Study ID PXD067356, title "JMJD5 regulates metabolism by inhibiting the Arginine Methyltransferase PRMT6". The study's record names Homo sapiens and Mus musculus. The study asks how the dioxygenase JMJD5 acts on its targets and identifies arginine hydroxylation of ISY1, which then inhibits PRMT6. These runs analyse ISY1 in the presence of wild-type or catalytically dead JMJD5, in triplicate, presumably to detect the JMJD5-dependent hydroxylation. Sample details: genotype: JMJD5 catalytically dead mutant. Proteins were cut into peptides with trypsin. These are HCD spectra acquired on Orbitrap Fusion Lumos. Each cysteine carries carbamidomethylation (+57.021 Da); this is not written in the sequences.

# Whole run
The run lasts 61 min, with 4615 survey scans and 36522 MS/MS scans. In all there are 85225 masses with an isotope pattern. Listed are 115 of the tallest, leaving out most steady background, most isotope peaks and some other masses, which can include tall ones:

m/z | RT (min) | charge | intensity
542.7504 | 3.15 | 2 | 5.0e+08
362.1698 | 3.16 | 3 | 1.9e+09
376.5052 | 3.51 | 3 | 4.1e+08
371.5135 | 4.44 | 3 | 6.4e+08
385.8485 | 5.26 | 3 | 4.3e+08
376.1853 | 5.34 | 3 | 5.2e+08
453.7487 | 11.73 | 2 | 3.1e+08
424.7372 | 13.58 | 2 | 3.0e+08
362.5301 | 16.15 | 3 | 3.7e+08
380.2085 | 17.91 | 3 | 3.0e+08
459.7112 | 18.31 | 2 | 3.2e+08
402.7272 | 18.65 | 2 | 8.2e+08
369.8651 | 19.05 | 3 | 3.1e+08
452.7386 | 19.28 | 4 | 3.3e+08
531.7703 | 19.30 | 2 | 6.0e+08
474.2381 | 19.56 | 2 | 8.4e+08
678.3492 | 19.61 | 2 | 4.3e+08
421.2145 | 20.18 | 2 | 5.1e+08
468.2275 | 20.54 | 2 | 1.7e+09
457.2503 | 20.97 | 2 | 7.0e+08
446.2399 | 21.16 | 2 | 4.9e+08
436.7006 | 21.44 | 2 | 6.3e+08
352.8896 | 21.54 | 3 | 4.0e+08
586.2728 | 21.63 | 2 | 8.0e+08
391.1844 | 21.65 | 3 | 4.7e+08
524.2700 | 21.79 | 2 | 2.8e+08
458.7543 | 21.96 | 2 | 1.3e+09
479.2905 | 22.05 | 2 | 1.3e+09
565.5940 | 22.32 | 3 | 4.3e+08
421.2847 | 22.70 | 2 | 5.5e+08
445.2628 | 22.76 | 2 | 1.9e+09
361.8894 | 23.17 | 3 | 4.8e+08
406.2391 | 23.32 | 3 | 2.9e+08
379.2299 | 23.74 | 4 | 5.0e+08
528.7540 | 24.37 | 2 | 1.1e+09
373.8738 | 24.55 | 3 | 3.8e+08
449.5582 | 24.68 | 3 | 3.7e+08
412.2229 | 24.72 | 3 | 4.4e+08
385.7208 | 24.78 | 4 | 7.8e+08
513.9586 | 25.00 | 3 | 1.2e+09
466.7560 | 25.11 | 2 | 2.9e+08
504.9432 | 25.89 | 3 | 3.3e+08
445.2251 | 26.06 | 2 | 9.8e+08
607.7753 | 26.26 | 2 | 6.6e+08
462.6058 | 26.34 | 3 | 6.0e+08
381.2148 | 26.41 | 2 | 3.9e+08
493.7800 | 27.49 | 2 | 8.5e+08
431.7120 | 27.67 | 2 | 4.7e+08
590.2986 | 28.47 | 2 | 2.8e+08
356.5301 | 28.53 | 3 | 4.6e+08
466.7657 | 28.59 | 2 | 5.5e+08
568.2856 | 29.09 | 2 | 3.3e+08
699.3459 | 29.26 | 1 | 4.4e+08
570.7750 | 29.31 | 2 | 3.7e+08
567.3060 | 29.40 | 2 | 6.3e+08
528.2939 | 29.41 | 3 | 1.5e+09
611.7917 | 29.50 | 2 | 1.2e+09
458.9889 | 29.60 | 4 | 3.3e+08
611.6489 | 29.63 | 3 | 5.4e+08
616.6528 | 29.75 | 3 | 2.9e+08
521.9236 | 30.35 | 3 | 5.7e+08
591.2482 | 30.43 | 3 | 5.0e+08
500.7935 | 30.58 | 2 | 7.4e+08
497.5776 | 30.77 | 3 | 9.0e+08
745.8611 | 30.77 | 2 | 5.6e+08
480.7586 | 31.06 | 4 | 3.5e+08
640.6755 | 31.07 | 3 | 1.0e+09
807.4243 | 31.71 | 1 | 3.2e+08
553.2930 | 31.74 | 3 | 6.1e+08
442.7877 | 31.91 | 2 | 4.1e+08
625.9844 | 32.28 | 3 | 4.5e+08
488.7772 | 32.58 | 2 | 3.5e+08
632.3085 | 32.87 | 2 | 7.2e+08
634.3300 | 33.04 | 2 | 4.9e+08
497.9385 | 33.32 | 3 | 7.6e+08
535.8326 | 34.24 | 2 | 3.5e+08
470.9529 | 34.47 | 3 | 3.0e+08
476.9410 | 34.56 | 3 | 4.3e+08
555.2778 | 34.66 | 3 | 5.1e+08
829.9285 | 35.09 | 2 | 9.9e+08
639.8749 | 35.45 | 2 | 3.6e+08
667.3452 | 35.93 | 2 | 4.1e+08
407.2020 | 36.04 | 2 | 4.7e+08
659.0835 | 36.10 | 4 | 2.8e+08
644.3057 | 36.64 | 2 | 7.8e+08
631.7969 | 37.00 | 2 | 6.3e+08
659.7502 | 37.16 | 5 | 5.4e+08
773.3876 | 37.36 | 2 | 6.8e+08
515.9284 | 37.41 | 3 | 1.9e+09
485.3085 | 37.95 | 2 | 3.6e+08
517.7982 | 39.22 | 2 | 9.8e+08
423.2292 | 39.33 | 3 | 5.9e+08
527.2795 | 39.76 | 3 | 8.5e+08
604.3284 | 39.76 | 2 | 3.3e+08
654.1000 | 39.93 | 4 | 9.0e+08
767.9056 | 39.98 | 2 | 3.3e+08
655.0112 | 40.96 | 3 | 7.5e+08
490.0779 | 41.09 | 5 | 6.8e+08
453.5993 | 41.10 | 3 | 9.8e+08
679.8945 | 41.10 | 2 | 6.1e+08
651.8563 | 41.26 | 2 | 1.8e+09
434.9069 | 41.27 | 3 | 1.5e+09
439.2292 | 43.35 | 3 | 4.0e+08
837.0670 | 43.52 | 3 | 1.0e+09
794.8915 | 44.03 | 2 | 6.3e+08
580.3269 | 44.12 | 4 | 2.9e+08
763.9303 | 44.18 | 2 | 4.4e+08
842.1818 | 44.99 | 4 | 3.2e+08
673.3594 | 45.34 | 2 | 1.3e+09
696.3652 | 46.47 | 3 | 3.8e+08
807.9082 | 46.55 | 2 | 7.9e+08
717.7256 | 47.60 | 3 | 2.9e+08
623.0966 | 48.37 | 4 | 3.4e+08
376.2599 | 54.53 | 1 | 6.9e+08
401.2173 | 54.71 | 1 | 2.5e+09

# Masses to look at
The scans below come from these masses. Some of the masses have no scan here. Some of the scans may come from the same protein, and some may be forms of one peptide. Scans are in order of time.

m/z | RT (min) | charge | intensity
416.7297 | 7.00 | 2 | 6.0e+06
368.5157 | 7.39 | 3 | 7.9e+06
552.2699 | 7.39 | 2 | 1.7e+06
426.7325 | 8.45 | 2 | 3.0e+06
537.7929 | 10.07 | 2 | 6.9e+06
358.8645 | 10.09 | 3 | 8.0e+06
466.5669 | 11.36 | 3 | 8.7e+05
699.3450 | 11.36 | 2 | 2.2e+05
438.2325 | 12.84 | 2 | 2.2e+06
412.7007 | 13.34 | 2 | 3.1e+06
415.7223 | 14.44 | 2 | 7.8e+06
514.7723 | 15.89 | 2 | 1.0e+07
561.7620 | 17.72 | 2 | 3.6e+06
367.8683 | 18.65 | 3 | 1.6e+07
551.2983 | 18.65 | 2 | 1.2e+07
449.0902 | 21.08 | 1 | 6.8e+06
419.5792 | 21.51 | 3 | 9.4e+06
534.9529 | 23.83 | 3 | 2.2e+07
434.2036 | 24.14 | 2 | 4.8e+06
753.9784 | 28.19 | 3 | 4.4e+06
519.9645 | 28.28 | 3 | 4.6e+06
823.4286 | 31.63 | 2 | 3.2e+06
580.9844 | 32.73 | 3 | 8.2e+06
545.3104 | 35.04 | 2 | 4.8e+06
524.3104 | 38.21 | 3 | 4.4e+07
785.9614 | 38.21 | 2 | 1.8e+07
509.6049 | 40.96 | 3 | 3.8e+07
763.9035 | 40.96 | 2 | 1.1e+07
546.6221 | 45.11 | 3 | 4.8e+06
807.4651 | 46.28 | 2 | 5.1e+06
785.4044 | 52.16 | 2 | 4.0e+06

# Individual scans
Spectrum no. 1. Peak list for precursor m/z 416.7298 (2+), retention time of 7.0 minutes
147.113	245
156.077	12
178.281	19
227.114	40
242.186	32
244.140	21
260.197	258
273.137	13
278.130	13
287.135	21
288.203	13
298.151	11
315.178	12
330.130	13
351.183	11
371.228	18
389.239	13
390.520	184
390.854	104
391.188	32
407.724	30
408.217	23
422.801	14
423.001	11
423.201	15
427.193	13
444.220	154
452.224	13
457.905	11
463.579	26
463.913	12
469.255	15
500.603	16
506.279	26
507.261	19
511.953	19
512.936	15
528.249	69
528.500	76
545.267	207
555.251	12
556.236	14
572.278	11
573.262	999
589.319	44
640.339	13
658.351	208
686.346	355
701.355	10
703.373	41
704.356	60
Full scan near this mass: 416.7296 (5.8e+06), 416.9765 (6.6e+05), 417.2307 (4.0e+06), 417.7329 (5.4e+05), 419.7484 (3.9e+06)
Peak labels: 147.113 = y1 +K; 260.197 = y2 +L; 389.239 = y3 +E; 589.319 = y5 +AE; 244.140 = b2 +SR; 315.178 = b3 +A; 444.220 = b4 +E; 573.262 = b5 +E; 287.135 = b5++; 686.346 = b6 +L; 242.186 = y2-H2O; 371.228 = y3-H2O; 227.114 = b2-NH3; 298.151 = b3-NH3; 427.193 = b4-NH3; 555.251 = b5-H2O; 556.236 = b5-NH3; 278.130 = b5-H2O++; 545.267 = a5; 658.351 = a6; 407.724 = parent-H2O++; 408.217 = parent-NH3++; 330.130 = internal-AEE
Sequence: SRAEELK
Match confidence: secure
Protein: Hyaluronan mediated motility receptor (HMMR, O75330) (or a close relative)

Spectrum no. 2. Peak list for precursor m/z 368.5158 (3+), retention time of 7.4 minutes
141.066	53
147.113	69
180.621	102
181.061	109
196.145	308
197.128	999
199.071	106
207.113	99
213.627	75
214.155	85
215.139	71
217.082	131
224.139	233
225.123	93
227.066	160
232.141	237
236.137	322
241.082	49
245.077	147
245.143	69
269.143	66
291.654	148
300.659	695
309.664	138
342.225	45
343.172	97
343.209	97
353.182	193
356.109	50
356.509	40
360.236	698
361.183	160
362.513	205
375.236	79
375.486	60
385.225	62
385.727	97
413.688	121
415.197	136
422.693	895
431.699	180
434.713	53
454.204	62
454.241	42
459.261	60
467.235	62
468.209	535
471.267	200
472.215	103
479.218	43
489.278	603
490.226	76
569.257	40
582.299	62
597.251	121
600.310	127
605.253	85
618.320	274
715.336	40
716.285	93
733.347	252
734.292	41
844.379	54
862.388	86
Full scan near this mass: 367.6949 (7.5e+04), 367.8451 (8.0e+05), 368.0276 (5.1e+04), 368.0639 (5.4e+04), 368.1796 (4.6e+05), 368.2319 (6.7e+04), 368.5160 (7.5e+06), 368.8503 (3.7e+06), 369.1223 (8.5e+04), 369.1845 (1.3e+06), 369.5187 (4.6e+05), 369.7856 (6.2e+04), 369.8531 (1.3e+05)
Peak labels: 147.113 = y1 +K; 360.236 = y3 +GR; 180.621 = y3++; 489.278 = y4 +E; 245.143 = y4++; 618.320 = y5 +E; 309.664 = y5++; 733.347 = y6 +D; 862.388 = y7 +E; 431.699 = y7++; 479.218 = b8++; 342.225 = y3-H2O; 343.209 = y3-NH3; 471.267 = y4-H2O; 236.137 = y4-H2O++; 600.310 = y5-H2O; 300.659 = y5-H2O++; 715.336 = y6-H2O; 844.379 = y7-H2O; 422.693 = y7-H2O++; 224.139 = b2-H2O; 225.123 = b2-NH3; 353.182 = b3-H2O; 468.209 = b4-H2O; 597.251 = b5-H2O; 214.155 = a2; 362.513 = parent-H2O+++; 217.082 = internal-ED-CO; 227.066 = internal-ED-H2O; 245.077 = internal-ED; 343.172 = internal-EGR; 472.215 = internal-EEGR
Sequence: QLEDEEGRK
Match confidence: secure
Protein: Hyaluronan mediated motility receptor (HMMR, O75330)

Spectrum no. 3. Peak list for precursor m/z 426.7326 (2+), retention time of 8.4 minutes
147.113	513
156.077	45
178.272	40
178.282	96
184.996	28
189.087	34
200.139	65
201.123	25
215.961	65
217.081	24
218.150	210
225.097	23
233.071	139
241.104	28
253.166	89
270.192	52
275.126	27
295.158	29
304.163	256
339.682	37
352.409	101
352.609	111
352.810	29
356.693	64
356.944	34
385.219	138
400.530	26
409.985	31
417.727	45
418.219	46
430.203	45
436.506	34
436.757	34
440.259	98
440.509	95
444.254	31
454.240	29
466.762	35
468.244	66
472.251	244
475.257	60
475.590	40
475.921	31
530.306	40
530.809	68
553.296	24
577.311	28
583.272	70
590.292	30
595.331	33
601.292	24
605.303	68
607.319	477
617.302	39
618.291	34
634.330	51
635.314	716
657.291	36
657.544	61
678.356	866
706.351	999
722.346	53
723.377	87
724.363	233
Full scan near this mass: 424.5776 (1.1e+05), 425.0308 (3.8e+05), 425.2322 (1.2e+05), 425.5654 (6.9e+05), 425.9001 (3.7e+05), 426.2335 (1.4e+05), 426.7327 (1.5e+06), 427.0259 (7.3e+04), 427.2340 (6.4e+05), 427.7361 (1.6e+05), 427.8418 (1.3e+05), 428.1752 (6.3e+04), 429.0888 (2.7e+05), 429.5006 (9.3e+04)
Peak labels: 147.113 = y1 +K; 218.150 = y2 +A; 468.244 = y4 +SY; 583.272 = y5 +D; 270.192 = b2 +IR; 385.219 = b3 +D; 472.251 = b4 +S; 635.314 = b5 +Y; 706.351 = b6 +A; 200.139 = y2-H2O; 201.123 = y2-NH3; 722.346 = y6-NH3; 253.166 = b2-NH3; 454.240 = b4-H2O; 617.302 = b5-H2O; 618.291 = b5-NH3; 444.254 = a4; 607.319 = a5; 678.356 = a6; 417.727 = parent-H2O++; 418.219 = parent-NH3++
Sequence: IRDSYAK
Match confidence: secure
Protein: Hyaluronan mediated motility receptor (HMMR, O75330)

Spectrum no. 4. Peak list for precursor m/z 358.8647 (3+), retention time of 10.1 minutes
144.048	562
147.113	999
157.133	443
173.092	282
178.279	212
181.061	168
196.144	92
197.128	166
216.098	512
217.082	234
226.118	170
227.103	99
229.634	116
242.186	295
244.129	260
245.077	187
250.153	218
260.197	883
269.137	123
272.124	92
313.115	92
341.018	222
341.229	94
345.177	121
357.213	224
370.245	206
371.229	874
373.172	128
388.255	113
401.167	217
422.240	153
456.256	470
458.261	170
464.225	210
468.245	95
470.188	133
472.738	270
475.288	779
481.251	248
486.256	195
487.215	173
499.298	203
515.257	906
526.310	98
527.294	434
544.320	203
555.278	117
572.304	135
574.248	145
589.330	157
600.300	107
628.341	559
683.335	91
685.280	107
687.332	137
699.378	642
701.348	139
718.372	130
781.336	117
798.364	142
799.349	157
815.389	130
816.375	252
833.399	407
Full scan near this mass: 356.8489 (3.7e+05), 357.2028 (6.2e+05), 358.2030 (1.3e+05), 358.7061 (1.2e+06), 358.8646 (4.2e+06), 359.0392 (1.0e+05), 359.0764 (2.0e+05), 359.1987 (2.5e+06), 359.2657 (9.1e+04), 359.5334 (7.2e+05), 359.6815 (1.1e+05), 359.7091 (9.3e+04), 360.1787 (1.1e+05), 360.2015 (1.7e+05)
Peak labels: 147.113 = y1 +K; 260.197 = y2 +L; 388.255 = y3 +Q; 475.288 = y4 +S; 589.330 = y5 +N; 718.372 = y6 +E; 833.399 = y7 +D; 481.251 = y8++ +K; 242.186 = b2 +LK; 357.213 = b3 +D; 486.256 = b4 +E; 600.300 = b5 +N; 687.332 = b6 +S; 815.389 = b7 +Q; 370.245 = y3-H2O; 371.229 = y3-NH3; 458.261 = y4-NH3; 229.634 = y4-NH3++; 572.304 = y5-NH3; 701.348 = y6-NH3; 816.375 = y7-NH3; 472.738 = y8-NH3++; 468.245 = b4-H2O; 798.364 = b7-NH3; 216.098 = internal-SQ; 217.082 = internal-DE-CO; 244.129 = internal-KD; 245.077 = internal-DE; 373.172 = internal-KDE; 487.215 = internal-KDEN
Sequence: LKDENSQLK
Match confidence: secure
Protein: Hyaluronan mediated motility receptor (HMMR, O75330)

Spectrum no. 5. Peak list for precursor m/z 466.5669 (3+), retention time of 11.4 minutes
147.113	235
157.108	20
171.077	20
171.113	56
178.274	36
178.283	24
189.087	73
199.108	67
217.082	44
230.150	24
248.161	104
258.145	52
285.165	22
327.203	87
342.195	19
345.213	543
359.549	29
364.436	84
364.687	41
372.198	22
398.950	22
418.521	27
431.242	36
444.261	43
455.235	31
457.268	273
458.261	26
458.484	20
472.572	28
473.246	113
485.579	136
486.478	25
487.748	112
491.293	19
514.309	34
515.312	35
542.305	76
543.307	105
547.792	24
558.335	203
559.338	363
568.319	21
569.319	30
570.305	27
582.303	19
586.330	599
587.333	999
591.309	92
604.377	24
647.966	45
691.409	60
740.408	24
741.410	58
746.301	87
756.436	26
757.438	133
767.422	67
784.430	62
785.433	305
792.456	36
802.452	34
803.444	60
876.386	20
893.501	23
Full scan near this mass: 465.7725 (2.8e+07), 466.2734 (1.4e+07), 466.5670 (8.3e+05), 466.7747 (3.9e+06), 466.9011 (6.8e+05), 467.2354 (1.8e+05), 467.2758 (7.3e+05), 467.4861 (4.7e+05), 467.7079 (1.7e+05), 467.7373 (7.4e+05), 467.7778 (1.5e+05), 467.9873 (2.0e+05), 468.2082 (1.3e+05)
Peak labels: 147.113 = y1 +K; 491.293 = y4 +TRS; 604.377 = y5 +L; 691.409 = y6 +S; 792.456 = y7 +T; 893.501 = y8 +T; 547.792 = y10++ +SN; 591.309 = y11++ +S; 217.082 = b2 +SE; 582.303 = y11-H2O++; 189.087 = a2
Sequence: SESSNTTSLTRSK
Match confidence: probable
Protein: Protein TALPID3 (KIAA0586, Q9BVV6)

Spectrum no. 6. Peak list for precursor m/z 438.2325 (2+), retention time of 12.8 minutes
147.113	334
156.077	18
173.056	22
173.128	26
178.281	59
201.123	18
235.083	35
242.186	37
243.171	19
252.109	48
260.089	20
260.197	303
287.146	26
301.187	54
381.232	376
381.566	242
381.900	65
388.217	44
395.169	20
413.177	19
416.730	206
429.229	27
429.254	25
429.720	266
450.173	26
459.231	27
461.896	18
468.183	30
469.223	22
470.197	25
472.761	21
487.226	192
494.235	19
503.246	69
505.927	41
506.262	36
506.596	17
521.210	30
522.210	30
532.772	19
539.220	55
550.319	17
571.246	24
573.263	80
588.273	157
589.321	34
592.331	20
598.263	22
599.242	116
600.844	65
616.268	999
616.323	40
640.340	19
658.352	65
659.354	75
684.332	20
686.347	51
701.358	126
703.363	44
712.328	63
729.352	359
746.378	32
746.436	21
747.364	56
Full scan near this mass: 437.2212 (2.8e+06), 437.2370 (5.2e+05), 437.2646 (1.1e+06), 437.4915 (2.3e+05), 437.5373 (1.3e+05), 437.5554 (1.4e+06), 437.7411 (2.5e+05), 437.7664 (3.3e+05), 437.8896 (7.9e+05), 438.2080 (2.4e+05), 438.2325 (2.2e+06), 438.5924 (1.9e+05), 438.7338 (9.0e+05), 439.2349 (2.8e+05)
Compared with scan 1, this peptide measures about 43.01 Da heavier. Shared peaks include scan 1's y1, y2 and y5. Moved by the same mass: scan 1's b2 to 287.146, b4 to 487.226, b5 to 616.268, b6 to 729.352.
Peak labels: 147.113 = y1 +K; 260.197 = y2 +L; 589.321 = y5 +AEE; 287.146 = b2 +(carb)-SR; 487.226 = b4 +AE; 616.268 = b5 +E; 729.352 = b6 +L; 242.186 = y2-H2O; 243.171 = y2-NH3; 470.197 = b4-NH3; 598.263 = b5-H2O; 599.242 = b5-NH3; 712.328 = b6-NH3; 459.231 = a4; 588.273 = a5; 701.358 = a6; 429.229 = parent-H2O++; 429.720 = parent-NH3++
Sequence: (carb)-SRAEELK
Match confidence: probable
Protein: Hyaluronan mediated motility receptor (HMMR, O75330) (or a close relative)

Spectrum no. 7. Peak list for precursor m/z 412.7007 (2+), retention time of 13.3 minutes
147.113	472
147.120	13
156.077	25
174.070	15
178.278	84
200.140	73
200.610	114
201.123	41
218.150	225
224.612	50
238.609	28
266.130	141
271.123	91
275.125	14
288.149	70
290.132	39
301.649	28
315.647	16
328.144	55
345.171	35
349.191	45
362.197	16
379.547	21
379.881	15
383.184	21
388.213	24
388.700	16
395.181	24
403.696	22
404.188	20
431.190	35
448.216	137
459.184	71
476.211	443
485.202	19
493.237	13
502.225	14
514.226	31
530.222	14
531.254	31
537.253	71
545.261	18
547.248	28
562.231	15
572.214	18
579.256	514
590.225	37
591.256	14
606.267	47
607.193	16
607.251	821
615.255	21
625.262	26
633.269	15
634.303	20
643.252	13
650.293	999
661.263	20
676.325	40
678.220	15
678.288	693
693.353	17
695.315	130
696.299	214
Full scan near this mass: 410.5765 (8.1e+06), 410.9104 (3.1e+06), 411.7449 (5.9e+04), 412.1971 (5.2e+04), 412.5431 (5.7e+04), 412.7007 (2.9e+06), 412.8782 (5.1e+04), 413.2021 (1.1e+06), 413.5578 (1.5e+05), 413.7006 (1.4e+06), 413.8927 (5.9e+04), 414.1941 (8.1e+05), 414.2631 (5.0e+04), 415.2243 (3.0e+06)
Peak labels: 147.113 = y1 +K; 218.150 = y2 +A; 349.191 = y3 +M; 537.253 = y5 +GM; 693.353 = y6 +R; 288.149 = b2 +MR; 345.171 = b3 +G; 476.211 = b4 +M; 238.609 = b4++; 607.251 = b5 +M; 678.288 = b6 +A; 200.140 = y2-H2O; 201.123 = y2-NH3; 676.325 = y6-NH3; 271.123 = b2-NH3; 328.144 = b3-NH3; 459.184 = b4-NH3; 590.225 = b5-NH3; 661.263 = b6-NH3; 448.216 = a4; 579.256 = a5; 650.293 = a6; 403.696 = parent-H2O++; 404.188 = parent-NH3++
Sequence: MRGMMAK
Match confidence: secure
Protein: Hyaluronan mediated motility receptor (HMMR, O75330)

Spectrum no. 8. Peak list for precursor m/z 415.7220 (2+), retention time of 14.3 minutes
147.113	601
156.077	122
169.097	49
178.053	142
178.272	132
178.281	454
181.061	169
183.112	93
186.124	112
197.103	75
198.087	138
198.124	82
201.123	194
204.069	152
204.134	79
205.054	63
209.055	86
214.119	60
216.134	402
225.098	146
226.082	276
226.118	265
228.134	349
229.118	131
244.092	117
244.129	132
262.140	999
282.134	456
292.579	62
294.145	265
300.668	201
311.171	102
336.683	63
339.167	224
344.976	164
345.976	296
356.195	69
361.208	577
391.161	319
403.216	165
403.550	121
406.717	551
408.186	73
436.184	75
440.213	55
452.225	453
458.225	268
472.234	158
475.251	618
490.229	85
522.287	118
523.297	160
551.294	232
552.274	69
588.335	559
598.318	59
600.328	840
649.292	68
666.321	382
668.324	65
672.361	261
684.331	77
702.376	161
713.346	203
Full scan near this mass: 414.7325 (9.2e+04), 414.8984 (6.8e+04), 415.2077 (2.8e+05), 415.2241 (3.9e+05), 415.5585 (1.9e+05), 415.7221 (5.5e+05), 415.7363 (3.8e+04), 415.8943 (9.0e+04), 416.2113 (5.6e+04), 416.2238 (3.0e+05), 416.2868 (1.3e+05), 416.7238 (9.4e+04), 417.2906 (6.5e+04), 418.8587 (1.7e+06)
Peak labels: 147.113 = y1 +K; 262.140 = y2 +D; 361.208 = y3 +V; 475.251 = y4 +N; 588.335 = y5 +L; 702.376 = y6 +N; 356.195 = b3 +QNL; 684.331 = b6 +NVD; 244.129 = y2-H2O; 458.225 = y4-NH3; 225.098 = b2-H2O; 226.082 = b2-NH3; 339.167 = b3-NH3; 452.225 = b4-H2O; 551.294 = b5-H2O; 552.274 = b5-NH3; 666.321 = b6-H2O; 406.717 = parent-H2O++; 186.124 = internal-NV-CO; 214.119 = internal-NV; 228.134 = internal-NL
Sequence: QNLNVDK
Match confidence: secure
Protein: Hyaluronan mediated motility receptor (HMMR, O75330)

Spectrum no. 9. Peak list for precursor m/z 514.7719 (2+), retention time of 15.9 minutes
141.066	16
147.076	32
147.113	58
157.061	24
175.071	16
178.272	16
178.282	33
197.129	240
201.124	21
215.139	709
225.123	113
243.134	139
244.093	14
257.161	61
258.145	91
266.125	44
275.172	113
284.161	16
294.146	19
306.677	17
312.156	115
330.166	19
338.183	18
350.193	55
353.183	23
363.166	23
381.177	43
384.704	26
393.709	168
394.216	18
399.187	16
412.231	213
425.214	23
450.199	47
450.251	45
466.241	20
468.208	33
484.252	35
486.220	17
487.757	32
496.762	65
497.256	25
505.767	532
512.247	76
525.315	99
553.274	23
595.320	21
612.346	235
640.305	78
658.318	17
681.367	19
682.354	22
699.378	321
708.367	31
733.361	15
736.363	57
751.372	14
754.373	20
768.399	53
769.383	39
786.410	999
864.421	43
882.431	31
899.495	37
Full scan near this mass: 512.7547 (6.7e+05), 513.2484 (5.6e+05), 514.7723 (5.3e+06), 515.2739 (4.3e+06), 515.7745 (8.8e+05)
Peak labels: 147.113 = y1 +K; 275.172 = y2 +Q; 412.231 = y3 +H; 525.315 = y4 +L; 612.346 = y5 +S; 306.677 = y5++; 699.378 = y6 +S; 350.193 = y6++; 786.410 = y7 +S; 393.709 = y7++; 899.495 = y8 +L; 450.251 = y8++; 243.134 = b2 +EL; 330.166 = b3 +S; 754.373 = b7; 882.431 = b8 +Q; 257.161 = y2-H2O; 258.145 = y2-NH3; 595.320 = y5-NH3; 681.367 = y6-H2O; 682.354 = y6-NH3; 768.399 = y7-H2O; 769.383 = y7-NH3; 384.704 = y7-H2O++; 225.123 = b2-H2O; 312.156 = b3-H2O; 399.187 = b4-H2O; 486.220 = b5-H2O; 736.363 = b7-H2O; 864.421 = b8-H2O; 215.139 = a2; 505.767 = parent-H2O++; 147.076 = internal-SS-CO; 157.061 = internal-SS-H2O; 175.071 = internal-SS; 201.124 = internal-LS; 266.125 = internal-HQ; 338.183 = internal-SLH; 425.214 = internal-SSLH; 466.241 = internal-SLHQ
Sequence: ELSSSLHQK
Match confidence: secure
Protein: Hyaluronan mediated motility receptor (HMMR, O75330)

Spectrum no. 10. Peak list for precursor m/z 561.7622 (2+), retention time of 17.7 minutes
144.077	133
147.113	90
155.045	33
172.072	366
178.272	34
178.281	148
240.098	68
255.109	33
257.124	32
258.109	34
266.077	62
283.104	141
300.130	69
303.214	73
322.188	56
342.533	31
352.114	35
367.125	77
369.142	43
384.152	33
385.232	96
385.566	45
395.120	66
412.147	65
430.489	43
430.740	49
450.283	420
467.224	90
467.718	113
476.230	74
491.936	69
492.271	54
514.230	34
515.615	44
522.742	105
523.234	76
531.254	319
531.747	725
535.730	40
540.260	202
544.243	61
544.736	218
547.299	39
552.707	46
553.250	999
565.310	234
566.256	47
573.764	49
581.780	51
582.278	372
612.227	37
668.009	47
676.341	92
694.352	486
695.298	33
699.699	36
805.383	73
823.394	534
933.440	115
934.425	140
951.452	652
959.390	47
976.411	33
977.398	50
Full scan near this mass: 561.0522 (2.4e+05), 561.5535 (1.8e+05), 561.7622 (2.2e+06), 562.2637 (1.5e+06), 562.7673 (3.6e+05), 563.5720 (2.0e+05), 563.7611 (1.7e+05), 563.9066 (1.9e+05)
Peak labels: 147.113 = y1 +K; 303.214 = y2 +R; 450.283 = y3 +F; 565.310 = y4 +D; 694.352 = y5 +E; 823.394 = y6 +E; 951.452 = y7 +Q; 476.230 = y7++; 172.072 = b1 +(carb)-Q; 300.130 = b2 +Q; 976.411 = b7; 547.299 = y4-H2O; 676.341 = y5-H2O; 805.383 = y6-H2O; 933.440 = y7-H2O; 934.425 = y7-NH3; 467.224 = y7-H2O++; 467.718 = y7-NH3++; 283.104 = b2-NH3; 412.147 = b3-NH3; 959.390 = b7-NH3; 144.077 = a1; 553.250 = parent-NH3++; 240.098 = internal-QE-H2O; 258.109 = internal-QE
Sequence: (carb)-QQEEDFRK
Match confidence: favoured
Protein: Hyaluronan mediated motility receptor (HMMR, O75330), if the peptide is right

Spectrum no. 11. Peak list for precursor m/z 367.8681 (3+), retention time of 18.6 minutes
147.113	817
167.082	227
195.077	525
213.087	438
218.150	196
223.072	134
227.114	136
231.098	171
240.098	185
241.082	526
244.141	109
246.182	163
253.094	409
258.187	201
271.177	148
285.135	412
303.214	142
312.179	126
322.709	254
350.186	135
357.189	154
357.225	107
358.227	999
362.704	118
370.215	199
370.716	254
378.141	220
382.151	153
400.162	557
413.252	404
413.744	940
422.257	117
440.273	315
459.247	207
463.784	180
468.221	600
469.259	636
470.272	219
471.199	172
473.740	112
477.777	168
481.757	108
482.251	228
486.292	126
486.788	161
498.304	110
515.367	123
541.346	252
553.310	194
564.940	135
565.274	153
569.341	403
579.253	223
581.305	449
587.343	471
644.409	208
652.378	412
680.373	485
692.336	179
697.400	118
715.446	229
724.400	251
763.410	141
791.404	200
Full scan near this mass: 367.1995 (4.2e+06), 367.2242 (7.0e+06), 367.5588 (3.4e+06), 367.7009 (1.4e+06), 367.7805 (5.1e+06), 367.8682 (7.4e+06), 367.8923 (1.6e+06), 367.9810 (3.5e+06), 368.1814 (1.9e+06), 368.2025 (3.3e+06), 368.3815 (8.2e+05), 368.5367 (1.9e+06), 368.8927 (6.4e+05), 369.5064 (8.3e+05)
Peak labels: 147.113 = y1 +K; 246.182 = y2 +V; 515.367 = y4 +RL; 258.187 = y4++; 644.409 = y5 +E; 322.709 = y5++; 715.446 = y6 +A; 358.227 = y6++; 422.257 = y7++ +Q; 413.252 = y7-H2O++; 413.744 = y7-NH3++; 477.777 = y8-H2O++; 241.082 = b2-H2O; 231.098 = a2; 357.189 = internal-AER; 470.272 = internal-AERL; 498.304 = internal-ERLV
Sequence: EEQAERLVK
Match confidence: secure
Protein: Hyaluronan mediated motility receptor (HMMR, O75330)

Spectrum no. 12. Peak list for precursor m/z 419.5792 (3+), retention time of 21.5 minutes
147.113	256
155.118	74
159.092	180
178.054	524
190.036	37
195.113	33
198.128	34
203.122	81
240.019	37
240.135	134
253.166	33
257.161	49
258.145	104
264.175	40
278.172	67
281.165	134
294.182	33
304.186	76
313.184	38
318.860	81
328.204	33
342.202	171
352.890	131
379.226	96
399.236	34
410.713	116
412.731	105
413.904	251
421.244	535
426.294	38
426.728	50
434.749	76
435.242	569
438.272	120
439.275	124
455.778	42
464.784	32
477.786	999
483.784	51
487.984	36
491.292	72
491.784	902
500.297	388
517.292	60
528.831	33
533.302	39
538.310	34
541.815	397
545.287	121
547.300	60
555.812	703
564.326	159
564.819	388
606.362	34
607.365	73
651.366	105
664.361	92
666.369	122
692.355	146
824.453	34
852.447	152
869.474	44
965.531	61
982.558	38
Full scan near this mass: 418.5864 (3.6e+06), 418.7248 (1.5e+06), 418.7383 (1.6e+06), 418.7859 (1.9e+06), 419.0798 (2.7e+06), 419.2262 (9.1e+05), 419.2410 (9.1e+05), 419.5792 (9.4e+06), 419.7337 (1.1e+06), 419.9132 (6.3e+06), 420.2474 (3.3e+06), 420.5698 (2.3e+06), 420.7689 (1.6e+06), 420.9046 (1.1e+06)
Peak labels: 147.113 = y1 +K; 426.294 = b3 +LRR; 278.172 = b4++ +E; 342.202 = b5++ +Q; 869.474 = b6 +W; 435.242 = b6++; 982.558 = b7 +L; 491.784 = b7++; 555.812 = b8++ +Q; 257.161 = y2-H2O; 258.145 = y2-NH3; 253.166 = b2-NH3; 538.310 = b4-NH3; 666.369 = b5-NH3; 852.447 = b6-NH3; 426.728 = b6-NH3++; 965.531 = b7-NH3; 547.300 = b8-NH3++; 413.904 = parent-NH3+++; 159.092 = immonium W
Sequence: LRREQWLQK
Match confidence: secure
Protein: Ribosome biogenesis protein SLX9 homolog (SLX9, Q9NSI2)

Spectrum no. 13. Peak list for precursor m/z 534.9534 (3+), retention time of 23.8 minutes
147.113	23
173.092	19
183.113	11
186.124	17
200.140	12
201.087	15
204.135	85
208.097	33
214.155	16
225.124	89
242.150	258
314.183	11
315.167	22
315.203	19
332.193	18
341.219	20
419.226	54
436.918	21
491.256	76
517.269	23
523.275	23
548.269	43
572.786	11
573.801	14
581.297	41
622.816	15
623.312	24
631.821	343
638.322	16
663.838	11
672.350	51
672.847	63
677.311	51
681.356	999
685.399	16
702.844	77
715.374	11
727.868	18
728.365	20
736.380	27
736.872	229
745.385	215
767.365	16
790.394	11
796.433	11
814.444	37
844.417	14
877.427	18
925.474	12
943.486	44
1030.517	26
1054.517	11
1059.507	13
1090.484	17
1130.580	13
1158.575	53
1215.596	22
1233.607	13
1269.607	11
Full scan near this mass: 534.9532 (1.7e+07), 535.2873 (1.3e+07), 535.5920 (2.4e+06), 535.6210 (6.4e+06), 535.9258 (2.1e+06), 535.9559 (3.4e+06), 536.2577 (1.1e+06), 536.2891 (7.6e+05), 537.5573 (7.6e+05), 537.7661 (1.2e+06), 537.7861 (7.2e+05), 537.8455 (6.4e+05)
Peak labels: 147.113 = y1 +K; 204.135 = y2 +G; 332.193 = y3 +Q; 419.226 = y4 +S; 548.269 = y5 +E; 677.311 = y6 +E; 790.394 = y7 +L; 877.427 = y8 +S; 517.269 = y9++ +R; 581.297 = y10++ +Q; 631.821 = y11++ +T; 681.356 = y12++ +V; 745.385 = y13++ +Q; 242.150 = b2 +LQ; 341.219 = b3 +V; 186.124 = y2-H2O; 314.183 = y3-H2O; 315.167 = y3-NH3; 572.786 = y10-NH3++; 622.816 = y11-H2O++; 623.312 = y11-NH3++; 672.350 = y12-H2O++; 672.847 = y12-NH3++; 736.380 = y13-H2O++; 736.872 = y13-NH3++; 225.124 = b2-NH3; 796.433 = b7-NH3; 214.155 = a2
Sequence: LQVTQRSLEESQGK
Match confidence: secure
Protein: Hyaluronan mediated motility receptor (HMMR, O75330)

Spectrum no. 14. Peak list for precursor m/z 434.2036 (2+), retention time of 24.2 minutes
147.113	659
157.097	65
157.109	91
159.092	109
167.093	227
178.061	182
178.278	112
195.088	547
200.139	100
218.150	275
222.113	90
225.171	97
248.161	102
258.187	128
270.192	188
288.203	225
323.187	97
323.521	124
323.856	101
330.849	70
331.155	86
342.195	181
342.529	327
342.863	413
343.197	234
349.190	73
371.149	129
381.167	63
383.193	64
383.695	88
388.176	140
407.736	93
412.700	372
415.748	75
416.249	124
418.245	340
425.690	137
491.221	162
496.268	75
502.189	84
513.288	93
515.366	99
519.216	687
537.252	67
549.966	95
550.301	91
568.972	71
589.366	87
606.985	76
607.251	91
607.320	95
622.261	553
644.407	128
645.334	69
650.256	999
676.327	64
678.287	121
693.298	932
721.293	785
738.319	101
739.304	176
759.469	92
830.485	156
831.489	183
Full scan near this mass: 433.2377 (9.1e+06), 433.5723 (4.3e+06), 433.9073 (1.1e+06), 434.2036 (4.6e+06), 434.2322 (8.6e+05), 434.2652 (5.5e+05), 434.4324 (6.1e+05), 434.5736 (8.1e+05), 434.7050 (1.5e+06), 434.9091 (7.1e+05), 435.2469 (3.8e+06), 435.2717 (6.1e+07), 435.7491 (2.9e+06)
Relative to scan 7, the neutral mass is about 43.01 Da heavier. Shared peaks include that scan's y1, y2, y3 and y5. Shifted by that mass: scan 7's b2 to 331.155, b3 to 388.176, b4 to 519.216, b5 to 650.256, b6 to 721.293.
Peak labels: 147.113 = y1 +K; 218.150 = y2 +A; 349.190 = y3 +M; 537.252 = y5 +GM; 331.155 = b2 +(carb)-MR; 388.176 = b3 +G; 519.216 = b4 +M; 650.256 = b5 +M; 721.293 = b6 +A; 200.139 = y2-H2O; 676.327 = y6-NH3; 371.149 = b3-NH3; 502.189 = b4-NH3; 491.221 = a4; 622.261 = a5; 693.298 = a6; 425.690 = parent-NH3++
Sequence: (carb)-MRGMMAK
Match confidence: probable
Protein: Hyaluronan mediated motility receptor (HMMR, O75330)

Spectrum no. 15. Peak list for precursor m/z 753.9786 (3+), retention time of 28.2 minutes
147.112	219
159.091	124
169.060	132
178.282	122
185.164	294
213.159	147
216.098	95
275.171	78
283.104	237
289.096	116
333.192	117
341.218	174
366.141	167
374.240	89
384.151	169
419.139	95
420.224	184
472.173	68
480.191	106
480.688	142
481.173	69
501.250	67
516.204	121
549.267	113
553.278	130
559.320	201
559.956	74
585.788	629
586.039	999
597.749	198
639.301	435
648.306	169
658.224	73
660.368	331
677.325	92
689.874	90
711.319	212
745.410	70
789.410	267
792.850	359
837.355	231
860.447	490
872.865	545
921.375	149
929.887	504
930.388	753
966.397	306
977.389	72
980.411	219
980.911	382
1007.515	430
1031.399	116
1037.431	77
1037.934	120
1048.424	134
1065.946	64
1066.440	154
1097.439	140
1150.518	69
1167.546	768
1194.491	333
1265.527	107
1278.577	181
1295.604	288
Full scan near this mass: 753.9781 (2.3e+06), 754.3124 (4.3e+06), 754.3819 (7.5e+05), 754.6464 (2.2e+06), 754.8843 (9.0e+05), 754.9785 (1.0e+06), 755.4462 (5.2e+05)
Peak labels: 147.112 = y1 +K; 333.192 = y2 +W; 420.224 = y3 +S; 549.267 = y4 +E; 677.325 = y5 +Q; 837.355 = y6 +C; 966.397 = y7 +E; 1097.439 = y8 +M; 1194.491 = y9 +P; 597.749 = y9++; 1265.527 = y10 +A; 711.319 = y11++ +R; 792.850 = y12++ +Y; 872.865 = y13++ +C; 929.887 = y14++ +N; 980.411 = y15++ +T; 1037.431 = y16++ +N; 1065.946 = y17++ +G; 516.204 = b5; 1066.440 = b9; 921.375 = y14-NH3++; 169.060 = b2-H2O; 283.104 = b3-H2O; 384.151 = b4-H2O; 658.224 = b6-H2O; 977.389 = b8-H2O; 1048.424 = b9-H2O; 159.091 = immonium W; 930.388 = y14++ isotope; 980.911 = y15++ isotope; 1037.934 = y16++ isotope
Sequence: EGNTNCYRAPMECQESWK
Match confidence: secure
Protein: Hyaluronan mediated motility receptor (HMMR, O75330)

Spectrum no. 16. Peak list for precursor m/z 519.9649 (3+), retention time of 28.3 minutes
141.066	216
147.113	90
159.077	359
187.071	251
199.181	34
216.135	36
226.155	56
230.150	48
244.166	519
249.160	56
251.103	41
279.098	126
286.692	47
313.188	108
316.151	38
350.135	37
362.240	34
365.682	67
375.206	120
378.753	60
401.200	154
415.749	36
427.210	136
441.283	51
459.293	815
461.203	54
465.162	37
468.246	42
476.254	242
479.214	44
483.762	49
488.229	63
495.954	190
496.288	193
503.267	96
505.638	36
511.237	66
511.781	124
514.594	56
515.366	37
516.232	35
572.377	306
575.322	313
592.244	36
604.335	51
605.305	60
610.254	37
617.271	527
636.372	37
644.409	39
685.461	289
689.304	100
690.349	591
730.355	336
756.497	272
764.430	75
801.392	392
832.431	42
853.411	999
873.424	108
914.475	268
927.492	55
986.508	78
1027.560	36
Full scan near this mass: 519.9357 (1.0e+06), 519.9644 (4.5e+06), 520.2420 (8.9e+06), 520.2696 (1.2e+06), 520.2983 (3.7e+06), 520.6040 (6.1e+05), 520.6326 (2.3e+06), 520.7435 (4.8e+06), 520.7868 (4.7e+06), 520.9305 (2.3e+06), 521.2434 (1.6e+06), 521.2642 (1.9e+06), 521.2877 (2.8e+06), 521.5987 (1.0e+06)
Peak labels: -
Sequence: unknown
Some peaks fit a peptide that may have been co-isolated: GEYDVTMPK, 2+, precursor 520.24. Ions: 147.113 = y1; 187.071 = b2; 244.166 = y2; 350.135 = b3; 375.206 = y3; 465.162 = b4; 476.254 = y4; 575.322 = y5; 690.349 = y6; 853.411 = y7

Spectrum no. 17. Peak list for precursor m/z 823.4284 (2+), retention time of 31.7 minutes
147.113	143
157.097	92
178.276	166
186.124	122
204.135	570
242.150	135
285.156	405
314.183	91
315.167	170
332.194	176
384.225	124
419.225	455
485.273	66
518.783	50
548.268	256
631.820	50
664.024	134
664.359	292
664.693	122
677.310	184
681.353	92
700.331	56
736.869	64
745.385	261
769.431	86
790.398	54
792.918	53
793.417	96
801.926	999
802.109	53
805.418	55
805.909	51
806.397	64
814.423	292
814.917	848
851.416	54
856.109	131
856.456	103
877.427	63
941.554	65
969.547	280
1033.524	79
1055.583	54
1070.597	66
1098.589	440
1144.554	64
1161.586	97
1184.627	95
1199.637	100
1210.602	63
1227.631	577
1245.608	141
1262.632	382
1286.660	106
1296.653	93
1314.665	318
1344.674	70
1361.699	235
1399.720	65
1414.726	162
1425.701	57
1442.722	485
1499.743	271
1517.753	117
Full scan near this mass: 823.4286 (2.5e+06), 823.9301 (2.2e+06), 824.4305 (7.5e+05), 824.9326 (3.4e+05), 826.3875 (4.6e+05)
Compared with scan 13, this peptide measures about 43.00 Da heavier. Recurring here: that scan's y4, y5, y6, y7, y8, y11++, y12++ and y13++. Moved by the same mass: that scan's b2 to 285.156, b3 to 384.225.
Peak labels: 147.113 = y1 +K; 204.135 = y2 +G; 332.194 = y3 +Q; 419.225 = y4 +S; 548.268 = y5 +E; 677.310 = y6 +E; 790.398 = y7 +L; 877.427 = y8 +S; 1033.524 = y9 +R; 1161.586 = y10 +Q; 1262.632 = y11 +T; 631.820 = y11++; 1361.699 = y12 +V; 681.353 = y12++; 745.385 = y13++ +Q; 157.097 = b1 +(carb)-L; 285.156 = b2 +Q; 384.225 = b3 +V; 485.273 = b4 +T; 769.431 = b6 +QR; 856.456 = b7 +S; 969.547 = b8 +L; 1098.589 = b9 +E; 1227.631 = b10 +E; 1314.665 = b11 +S; 1442.722 = b12 +Q; 1499.743 = b13 +G; 186.124 = y2-H2O; 314.183 = y3-H2O; 315.167 = y3-NH3; 1144.554 = y10-NH3; 1245.608 = y11-NH3; 1344.674 = y12-NH3; 736.869 = y13-NH3++; 1210.602 = b10-NH3; 1296.653 = b11-H2O; 1425.701 = b12-NH3; 941.554 = a8; 1070.597 = a9; 1199.637 = a10; 1414.726 = a12; 814.423 = parent-H2O++; 814.917 = parent-NH3++
Sequence: (carb)-LQVTQRSLEESQGK
Match confidence: probable
Protein: Hyaluronan mediated motility receptor (HMMR, O75330)

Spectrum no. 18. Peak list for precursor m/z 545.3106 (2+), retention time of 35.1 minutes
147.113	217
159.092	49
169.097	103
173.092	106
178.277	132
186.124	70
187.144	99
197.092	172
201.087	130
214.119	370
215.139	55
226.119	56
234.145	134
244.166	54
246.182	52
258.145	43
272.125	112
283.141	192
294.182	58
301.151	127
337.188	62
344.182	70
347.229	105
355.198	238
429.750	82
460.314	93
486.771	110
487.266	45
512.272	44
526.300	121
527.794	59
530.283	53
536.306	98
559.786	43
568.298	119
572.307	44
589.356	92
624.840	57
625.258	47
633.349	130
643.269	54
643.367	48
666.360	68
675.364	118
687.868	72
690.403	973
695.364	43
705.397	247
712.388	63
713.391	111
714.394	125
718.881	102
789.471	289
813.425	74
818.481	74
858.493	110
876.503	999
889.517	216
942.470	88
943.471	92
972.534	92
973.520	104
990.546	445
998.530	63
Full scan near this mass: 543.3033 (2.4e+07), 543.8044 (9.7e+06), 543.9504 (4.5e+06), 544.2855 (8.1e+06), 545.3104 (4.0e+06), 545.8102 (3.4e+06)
Peak labels: 147.113 = y1 +K; 234.145 = y2 +S; 347.229 = y3 +L; 460.314 = y4 +L; 589.356 = y5 +E; 690.403 = y6 +T; 789.471 = y7 +V; 876.503 = y8 +S; 990.546 = y9 +N; 214.119 = b2 +VN; 301.151 = b3 +S; 858.493 = y8-H2O; 429.750 = y8-H2O++; 972.534 = y9-H2O; 973.520 = y9-NH3; 486.771 = y9-H2O++; 487.266 = y9-NH3++; 197.092 = b2-NH3; 283.141 = b3-H2O; 186.124 = a2; 536.306 = parent-H2O++; 344.182 = internal-TEL
Sequence: VNSVTELLSK
Match confidence: secure
Protein: Protein TALPID3 (KIAA0586, Q9BVV6)
Probable second peptide in the scan: AEAISLQMVK, 2+, precursor 545.30. Ions: 201.087 = b2; 246.182 = y2; 272.125 = b3; 705.397 = y6; 818.481 = y7; 889.517 = y8

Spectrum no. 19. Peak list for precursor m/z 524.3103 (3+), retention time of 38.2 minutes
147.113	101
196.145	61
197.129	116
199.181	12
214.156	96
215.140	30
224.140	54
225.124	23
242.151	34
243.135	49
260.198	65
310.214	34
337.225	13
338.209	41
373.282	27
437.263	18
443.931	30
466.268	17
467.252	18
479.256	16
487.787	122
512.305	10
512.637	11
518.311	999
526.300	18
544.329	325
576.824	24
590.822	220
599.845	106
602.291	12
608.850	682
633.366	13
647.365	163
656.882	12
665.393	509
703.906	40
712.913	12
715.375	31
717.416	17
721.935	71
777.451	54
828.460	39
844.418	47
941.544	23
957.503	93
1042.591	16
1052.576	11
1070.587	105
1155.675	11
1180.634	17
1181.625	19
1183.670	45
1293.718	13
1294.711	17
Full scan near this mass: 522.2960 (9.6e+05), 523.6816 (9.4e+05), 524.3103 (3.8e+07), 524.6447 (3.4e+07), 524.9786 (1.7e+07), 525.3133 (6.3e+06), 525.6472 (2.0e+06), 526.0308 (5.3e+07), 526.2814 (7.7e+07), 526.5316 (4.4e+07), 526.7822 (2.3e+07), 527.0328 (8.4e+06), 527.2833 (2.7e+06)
Peak labels: 147.113 = y1 +K; 260.198 = y2 +L; 373.282 = y3 +L; 717.416 = y6 +TNE; 437.263 = y7++ +R; 487.787 = y8++ +T; 544.329 = y9++ +L; 608.850 = y10++ +E; 665.393 = y11++ +I; 443.931 = y11+++; 721.935 = y12++ +L; 242.151 = b2 +QL; 712.913 = b12++; 599.845 = y10-H2O++; 656.882 = y11-NH3++; 224.140 = b2-H2O; 225.124 = b2-NH3; 337.225 = b3-H2O; 338.209 = b3-NH3; 466.268 = b4-H2O; 467.252 = b4-NH3; 1052.576 = b9-NH3; 526.300 = b9-H2O++; 1180.634 = b10-H2O; 1181.625 = b10-NH3; 590.822 = b10-H2O++; 1293.718 = b11-H2O; 1294.711 = b11-NH3; 647.365 = b11-H2O++; 703.906 = b12-H2O++; 214.156 = a2; 518.311 = parent-H2O+++; 197.129 = internal-LT-H2O; 215.140 = internal-LT; 243.135 = internal-IE
Sequence: QLIELTRTNELLK
Match confidence: secure
Protein: Hyaluronan mediated motility receptor (HMMR, O75330)

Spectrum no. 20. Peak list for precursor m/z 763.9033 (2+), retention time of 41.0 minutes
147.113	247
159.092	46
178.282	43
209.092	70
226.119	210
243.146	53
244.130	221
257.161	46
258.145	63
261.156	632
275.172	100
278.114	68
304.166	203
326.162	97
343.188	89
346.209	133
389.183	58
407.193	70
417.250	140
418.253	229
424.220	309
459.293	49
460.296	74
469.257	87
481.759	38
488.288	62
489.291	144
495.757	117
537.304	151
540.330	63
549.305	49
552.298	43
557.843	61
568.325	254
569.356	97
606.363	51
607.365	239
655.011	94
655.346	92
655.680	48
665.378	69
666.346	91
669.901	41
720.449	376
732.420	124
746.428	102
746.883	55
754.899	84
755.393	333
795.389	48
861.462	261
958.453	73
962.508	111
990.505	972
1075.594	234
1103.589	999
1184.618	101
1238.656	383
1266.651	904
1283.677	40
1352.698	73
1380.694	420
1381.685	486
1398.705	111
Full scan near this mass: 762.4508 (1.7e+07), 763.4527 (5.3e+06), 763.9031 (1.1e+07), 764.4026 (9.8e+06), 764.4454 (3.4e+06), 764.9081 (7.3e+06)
Peak labels: 147.113 = y1 +K; 261.156 = y2 +N; 424.220 = y3 +Y; 537.304 = y4 +L; 666.346 = y5 +E; 795.389 = y6 +E; 958.453 = y7 +Y; 1184.618 = y9 +LL; 343.188 = b2 +WR; 569.356 = b4 +LL; 732.420 = b5 +Y; 861.462 = b6 +E; 990.505 = b7 +E; 495.757 = b7++; 1103.589 = b8 +L; 552.298 = b8++; 1266.651 = b9 +Y; 1380.694 = b10 +N; 243.146 = y2-H2O; 244.130 = y2-NH3; 407.193 = y3-NH3; 326.162 = b2-NH3; 962.508 = a7; 1075.594 = a8; 1238.656 = a9; 1352.698 = a10; 754.899 = parent-H2O++; 755.393 = parent-NH3++; 278.114 = internal-YN; 159.092 = immonium W; 1381.685 = b10 isotope
Sequence: WRLLYEELYNK
Match confidence: secure
Protein: Hyaluronan mediated motility receptor (HMMR, O75330)

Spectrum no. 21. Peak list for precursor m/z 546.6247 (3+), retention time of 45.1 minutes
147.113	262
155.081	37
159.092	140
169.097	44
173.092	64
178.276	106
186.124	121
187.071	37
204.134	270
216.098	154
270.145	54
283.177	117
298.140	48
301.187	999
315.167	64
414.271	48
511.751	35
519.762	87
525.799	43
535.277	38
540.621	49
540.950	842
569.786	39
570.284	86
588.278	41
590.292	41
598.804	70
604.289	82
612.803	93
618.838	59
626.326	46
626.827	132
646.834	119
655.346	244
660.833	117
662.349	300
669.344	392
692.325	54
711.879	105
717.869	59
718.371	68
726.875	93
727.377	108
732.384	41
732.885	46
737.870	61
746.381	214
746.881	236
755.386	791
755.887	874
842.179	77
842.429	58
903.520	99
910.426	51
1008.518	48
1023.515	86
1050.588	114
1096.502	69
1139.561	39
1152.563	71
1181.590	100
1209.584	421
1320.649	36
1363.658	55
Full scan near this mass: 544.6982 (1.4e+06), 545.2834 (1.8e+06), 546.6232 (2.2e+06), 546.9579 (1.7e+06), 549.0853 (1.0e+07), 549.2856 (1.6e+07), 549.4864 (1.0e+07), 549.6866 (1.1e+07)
Peak labels: 147.113 = y1 +K; 204.134 = y2 +G; 301.187 = y3 +P; 414.271 = y4 +L; 903.520 = y7 +FRW; 1050.588 = y8 +F; 525.799 = y8++; 618.838 = y9++ +W; 662.349 = y10++ +S; 726.875 = y11++ +E; 755.386 = y12++ +G; 186.124 = b2 +KG; 315.167 = b3 +E; 588.278 = b5 +SW; 519.762 = b8++ +FFR; 612.803 = b9++ +W; 669.344 = b10++ +L; 717.869 = b11++ +P; 746.381 = b12++ +G; 283.177 = y3-H2O; 169.097 = b2-NH3; 298.140 = b3-NH3; 604.289 = b9-NH3++; 1320.649 = b10-NH3; 660.833 = b10-NH3++; 737.870 = b12-NH3++; 540.621 = parent-H2O+++; 540.950 = parent-NH3+++; 155.081 = internal-PG; 187.071 = internal-GE; 159.092 = immonium W; 718.371 = b11++ isotope; 727.377 = y11++ isotope; 746.881 = b12++ isotope; 755.887 = y12++ isotope
Sequence: KGESWFFRWLPGK
Match confidence: secure
Protein: Protein transport protein Sec16A (SEC16A, O15027)

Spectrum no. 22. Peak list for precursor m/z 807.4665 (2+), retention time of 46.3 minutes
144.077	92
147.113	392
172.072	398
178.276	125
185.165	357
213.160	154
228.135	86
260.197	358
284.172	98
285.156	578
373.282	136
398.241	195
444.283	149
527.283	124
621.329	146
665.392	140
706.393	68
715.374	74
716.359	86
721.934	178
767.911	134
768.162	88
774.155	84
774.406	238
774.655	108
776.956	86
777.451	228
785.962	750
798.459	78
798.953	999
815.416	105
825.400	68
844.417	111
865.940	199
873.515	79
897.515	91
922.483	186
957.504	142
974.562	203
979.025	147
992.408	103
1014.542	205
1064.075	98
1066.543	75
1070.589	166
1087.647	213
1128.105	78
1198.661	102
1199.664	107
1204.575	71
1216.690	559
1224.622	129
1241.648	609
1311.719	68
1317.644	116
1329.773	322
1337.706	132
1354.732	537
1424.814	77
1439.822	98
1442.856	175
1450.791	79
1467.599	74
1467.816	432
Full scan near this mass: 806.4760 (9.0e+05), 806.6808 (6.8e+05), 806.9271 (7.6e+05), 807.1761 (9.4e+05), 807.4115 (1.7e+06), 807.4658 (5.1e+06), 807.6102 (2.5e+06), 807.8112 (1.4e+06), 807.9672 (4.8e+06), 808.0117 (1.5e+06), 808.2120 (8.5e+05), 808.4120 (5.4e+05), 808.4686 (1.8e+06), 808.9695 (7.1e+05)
Relative to scan 19, this peptide measures about 43.01 Da heavier. Recurring here: that scan's y1, y2, y3, y11++ and y12++. Moved by the same mass: that scan's b2 to 285.156.
Peak labels: 147.113 = y1 +K; 260.197 = y2 +L; 373.282 = y3 +L; 873.515 = y7; 974.562 = y8 +T; 1087.647 = y9 +L; 1216.690 = y10 +E; 1329.773 = y11 +I; 665.392 = y11++; 1442.856 = y12 +L; 721.934 = y12++; 172.072 = b1 +(carb)-Q; 285.156 = b2 +L; 398.241 = b3 +I; 527.283 = b4 +E; 897.515 = b7 +LTR; 1241.648 = b10 +TNE; 621.329 = b10++; 1354.732 = b11 +L; 1467.816 = b12 +L; 1199.664 = y10-NH3; 1224.622 = b10-NH3; 1337.706 = b11-NH3; 1450.791 = b12-NH3; 144.077 = a1; 1439.822 = a12; 798.459 = parent-H2O++; 798.953 = parent-NH3++
Sequence: (carb)-QLIELTRTNELLK
Match confidence: probable
Protein: Hyaluronan mediated motility receptor (HMMR, O75330)

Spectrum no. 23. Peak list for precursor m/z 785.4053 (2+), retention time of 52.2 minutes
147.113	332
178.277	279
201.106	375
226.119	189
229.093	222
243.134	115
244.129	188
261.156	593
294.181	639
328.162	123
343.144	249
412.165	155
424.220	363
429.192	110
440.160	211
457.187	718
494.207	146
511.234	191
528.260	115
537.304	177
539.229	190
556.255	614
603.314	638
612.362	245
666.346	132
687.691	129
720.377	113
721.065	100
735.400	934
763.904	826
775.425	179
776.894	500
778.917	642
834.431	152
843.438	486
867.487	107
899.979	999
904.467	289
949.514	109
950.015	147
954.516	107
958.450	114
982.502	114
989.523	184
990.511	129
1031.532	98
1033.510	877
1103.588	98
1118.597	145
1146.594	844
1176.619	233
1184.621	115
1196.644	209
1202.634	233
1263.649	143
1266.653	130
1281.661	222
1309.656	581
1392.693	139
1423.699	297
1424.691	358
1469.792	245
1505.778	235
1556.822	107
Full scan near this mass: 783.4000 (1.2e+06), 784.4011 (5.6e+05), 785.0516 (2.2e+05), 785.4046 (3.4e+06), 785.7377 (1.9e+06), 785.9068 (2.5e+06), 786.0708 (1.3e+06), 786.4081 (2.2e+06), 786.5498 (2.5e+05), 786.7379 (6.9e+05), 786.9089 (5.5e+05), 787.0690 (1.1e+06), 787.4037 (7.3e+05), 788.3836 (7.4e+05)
Relative to scan 20, the neutral mass is about 43.00 Da heavier. Recurring here: that scan's y1, y2, y3, y4, y5, y7 and y9. Shifted by that mass: that scan's b4 to 612.362, b5 to 775.425, b6 to 904.467, b7 to 1033.510, b8 to 1146.594.
Peak labels: 147.113 = y1 +K; 261.156 = y2 +N; 424.220 = y3 +Y; 537.304 = y4 +L; 666.346 = y5 +E; 958.450 = y7 +YE; 1184.621 = y9 +LL; 612.362 = b4; 775.425 = b5 +Y; 904.467 = b6 +E; 1033.510 = b7 +E; 1146.594 = b8 +L; 1309.656 = b9 +Y; 1423.699 = b10 +N; 244.129 = y2-NH3; 1118.597 = a8; 1281.661 = a9; 776.894 = parent-NH3++; 1424.691 = b10 isotope
Sequence: (carb)-WRLLYEELYNK
Match confidence: favoured
Protein: Hyaluronan mediated motility receptor (HMMR, O75330), if the peptide is right

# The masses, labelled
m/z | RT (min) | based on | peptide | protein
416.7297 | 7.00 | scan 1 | SRAEELK | HMMR (or a close relative)
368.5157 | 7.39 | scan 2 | QLEDEEGRK | HMMR
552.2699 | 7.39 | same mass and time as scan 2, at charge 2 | QLEDEEGRK | HMMR
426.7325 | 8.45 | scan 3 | IRDSYAK | HMMR
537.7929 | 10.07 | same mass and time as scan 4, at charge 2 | LKDENSQLK | HMMR
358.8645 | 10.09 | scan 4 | LKDENSQLK | HMMR
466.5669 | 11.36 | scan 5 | SESSNTTSLTRSK | KIAA0586
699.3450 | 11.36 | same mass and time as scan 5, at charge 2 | SESSNTTSLTRSK | KIAA0586
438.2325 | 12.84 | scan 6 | (carb)-SRAEELK | HMMR (or a close relative)
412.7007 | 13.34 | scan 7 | MRGMMAK | HMMR
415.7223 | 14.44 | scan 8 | QNLNVDK | HMMR
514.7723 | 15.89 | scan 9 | ELSSSLHQK | HMMR
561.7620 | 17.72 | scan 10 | (carb)-QQEEDFRK (uncertain) | HMMR, if the peptide is right
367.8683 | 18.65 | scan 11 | EEQAERLVK | HMMR
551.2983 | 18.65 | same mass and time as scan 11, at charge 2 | EEQAERLVK | HMMR
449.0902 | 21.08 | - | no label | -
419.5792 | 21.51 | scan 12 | LRREQWLQK | SLX9
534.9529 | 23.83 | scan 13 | LQVTQRSLEESQGK | HMMR
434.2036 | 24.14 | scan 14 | (carb)-MRGMMAK | HMMR
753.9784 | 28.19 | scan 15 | EGNTNCYRAPMECQESWK | HMMR
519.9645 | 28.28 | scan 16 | no label | -
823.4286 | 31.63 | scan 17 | (carb)-LQVTQRSLEESQGK | HMMR
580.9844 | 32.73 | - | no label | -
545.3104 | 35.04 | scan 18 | VNSVTELLSK | KIAA0586
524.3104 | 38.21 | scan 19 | QLIELTRTNELLK | HMMR
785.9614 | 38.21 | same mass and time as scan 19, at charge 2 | QLIELTRTNELLK | HMMR
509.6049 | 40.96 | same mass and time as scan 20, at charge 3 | WRLLYEELYNK | HMMR
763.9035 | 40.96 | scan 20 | WRLLYEELYNK | HMMR
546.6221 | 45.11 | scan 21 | KGESWFFRWLPGK | SEC16A
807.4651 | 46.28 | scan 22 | (carb)-QLIELTRTNELLK | HMMR
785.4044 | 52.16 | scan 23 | (carb)-WRLLYEELYNK (uncertain) | HMMR, if the peptide is right

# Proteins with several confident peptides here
- Scans 1, 2, 3, 4, 6, 7, 8, 9, 11, 13, 14, 15, 17, 19, 20 and 22: 12 peptides of Hyaluronan mediated motility receptor (HMMR, O75330). These scans cover residues 52-58, 139-151, 181-187, 195-208, 351-359, 392-400, 408-414, 554-562, 579-589, 621-627, 644-652 and 707-724 of its 724 residues. 1 of the peptides could also come from a close relative. Scans 10 and 23 may belong here too.
- Scans 5 and 18: 2 peptides of Protein TALPID3 (KIAA0586, Q9BVV6). These scans cover residues 189-198 and 381-393 of its 1533 residues.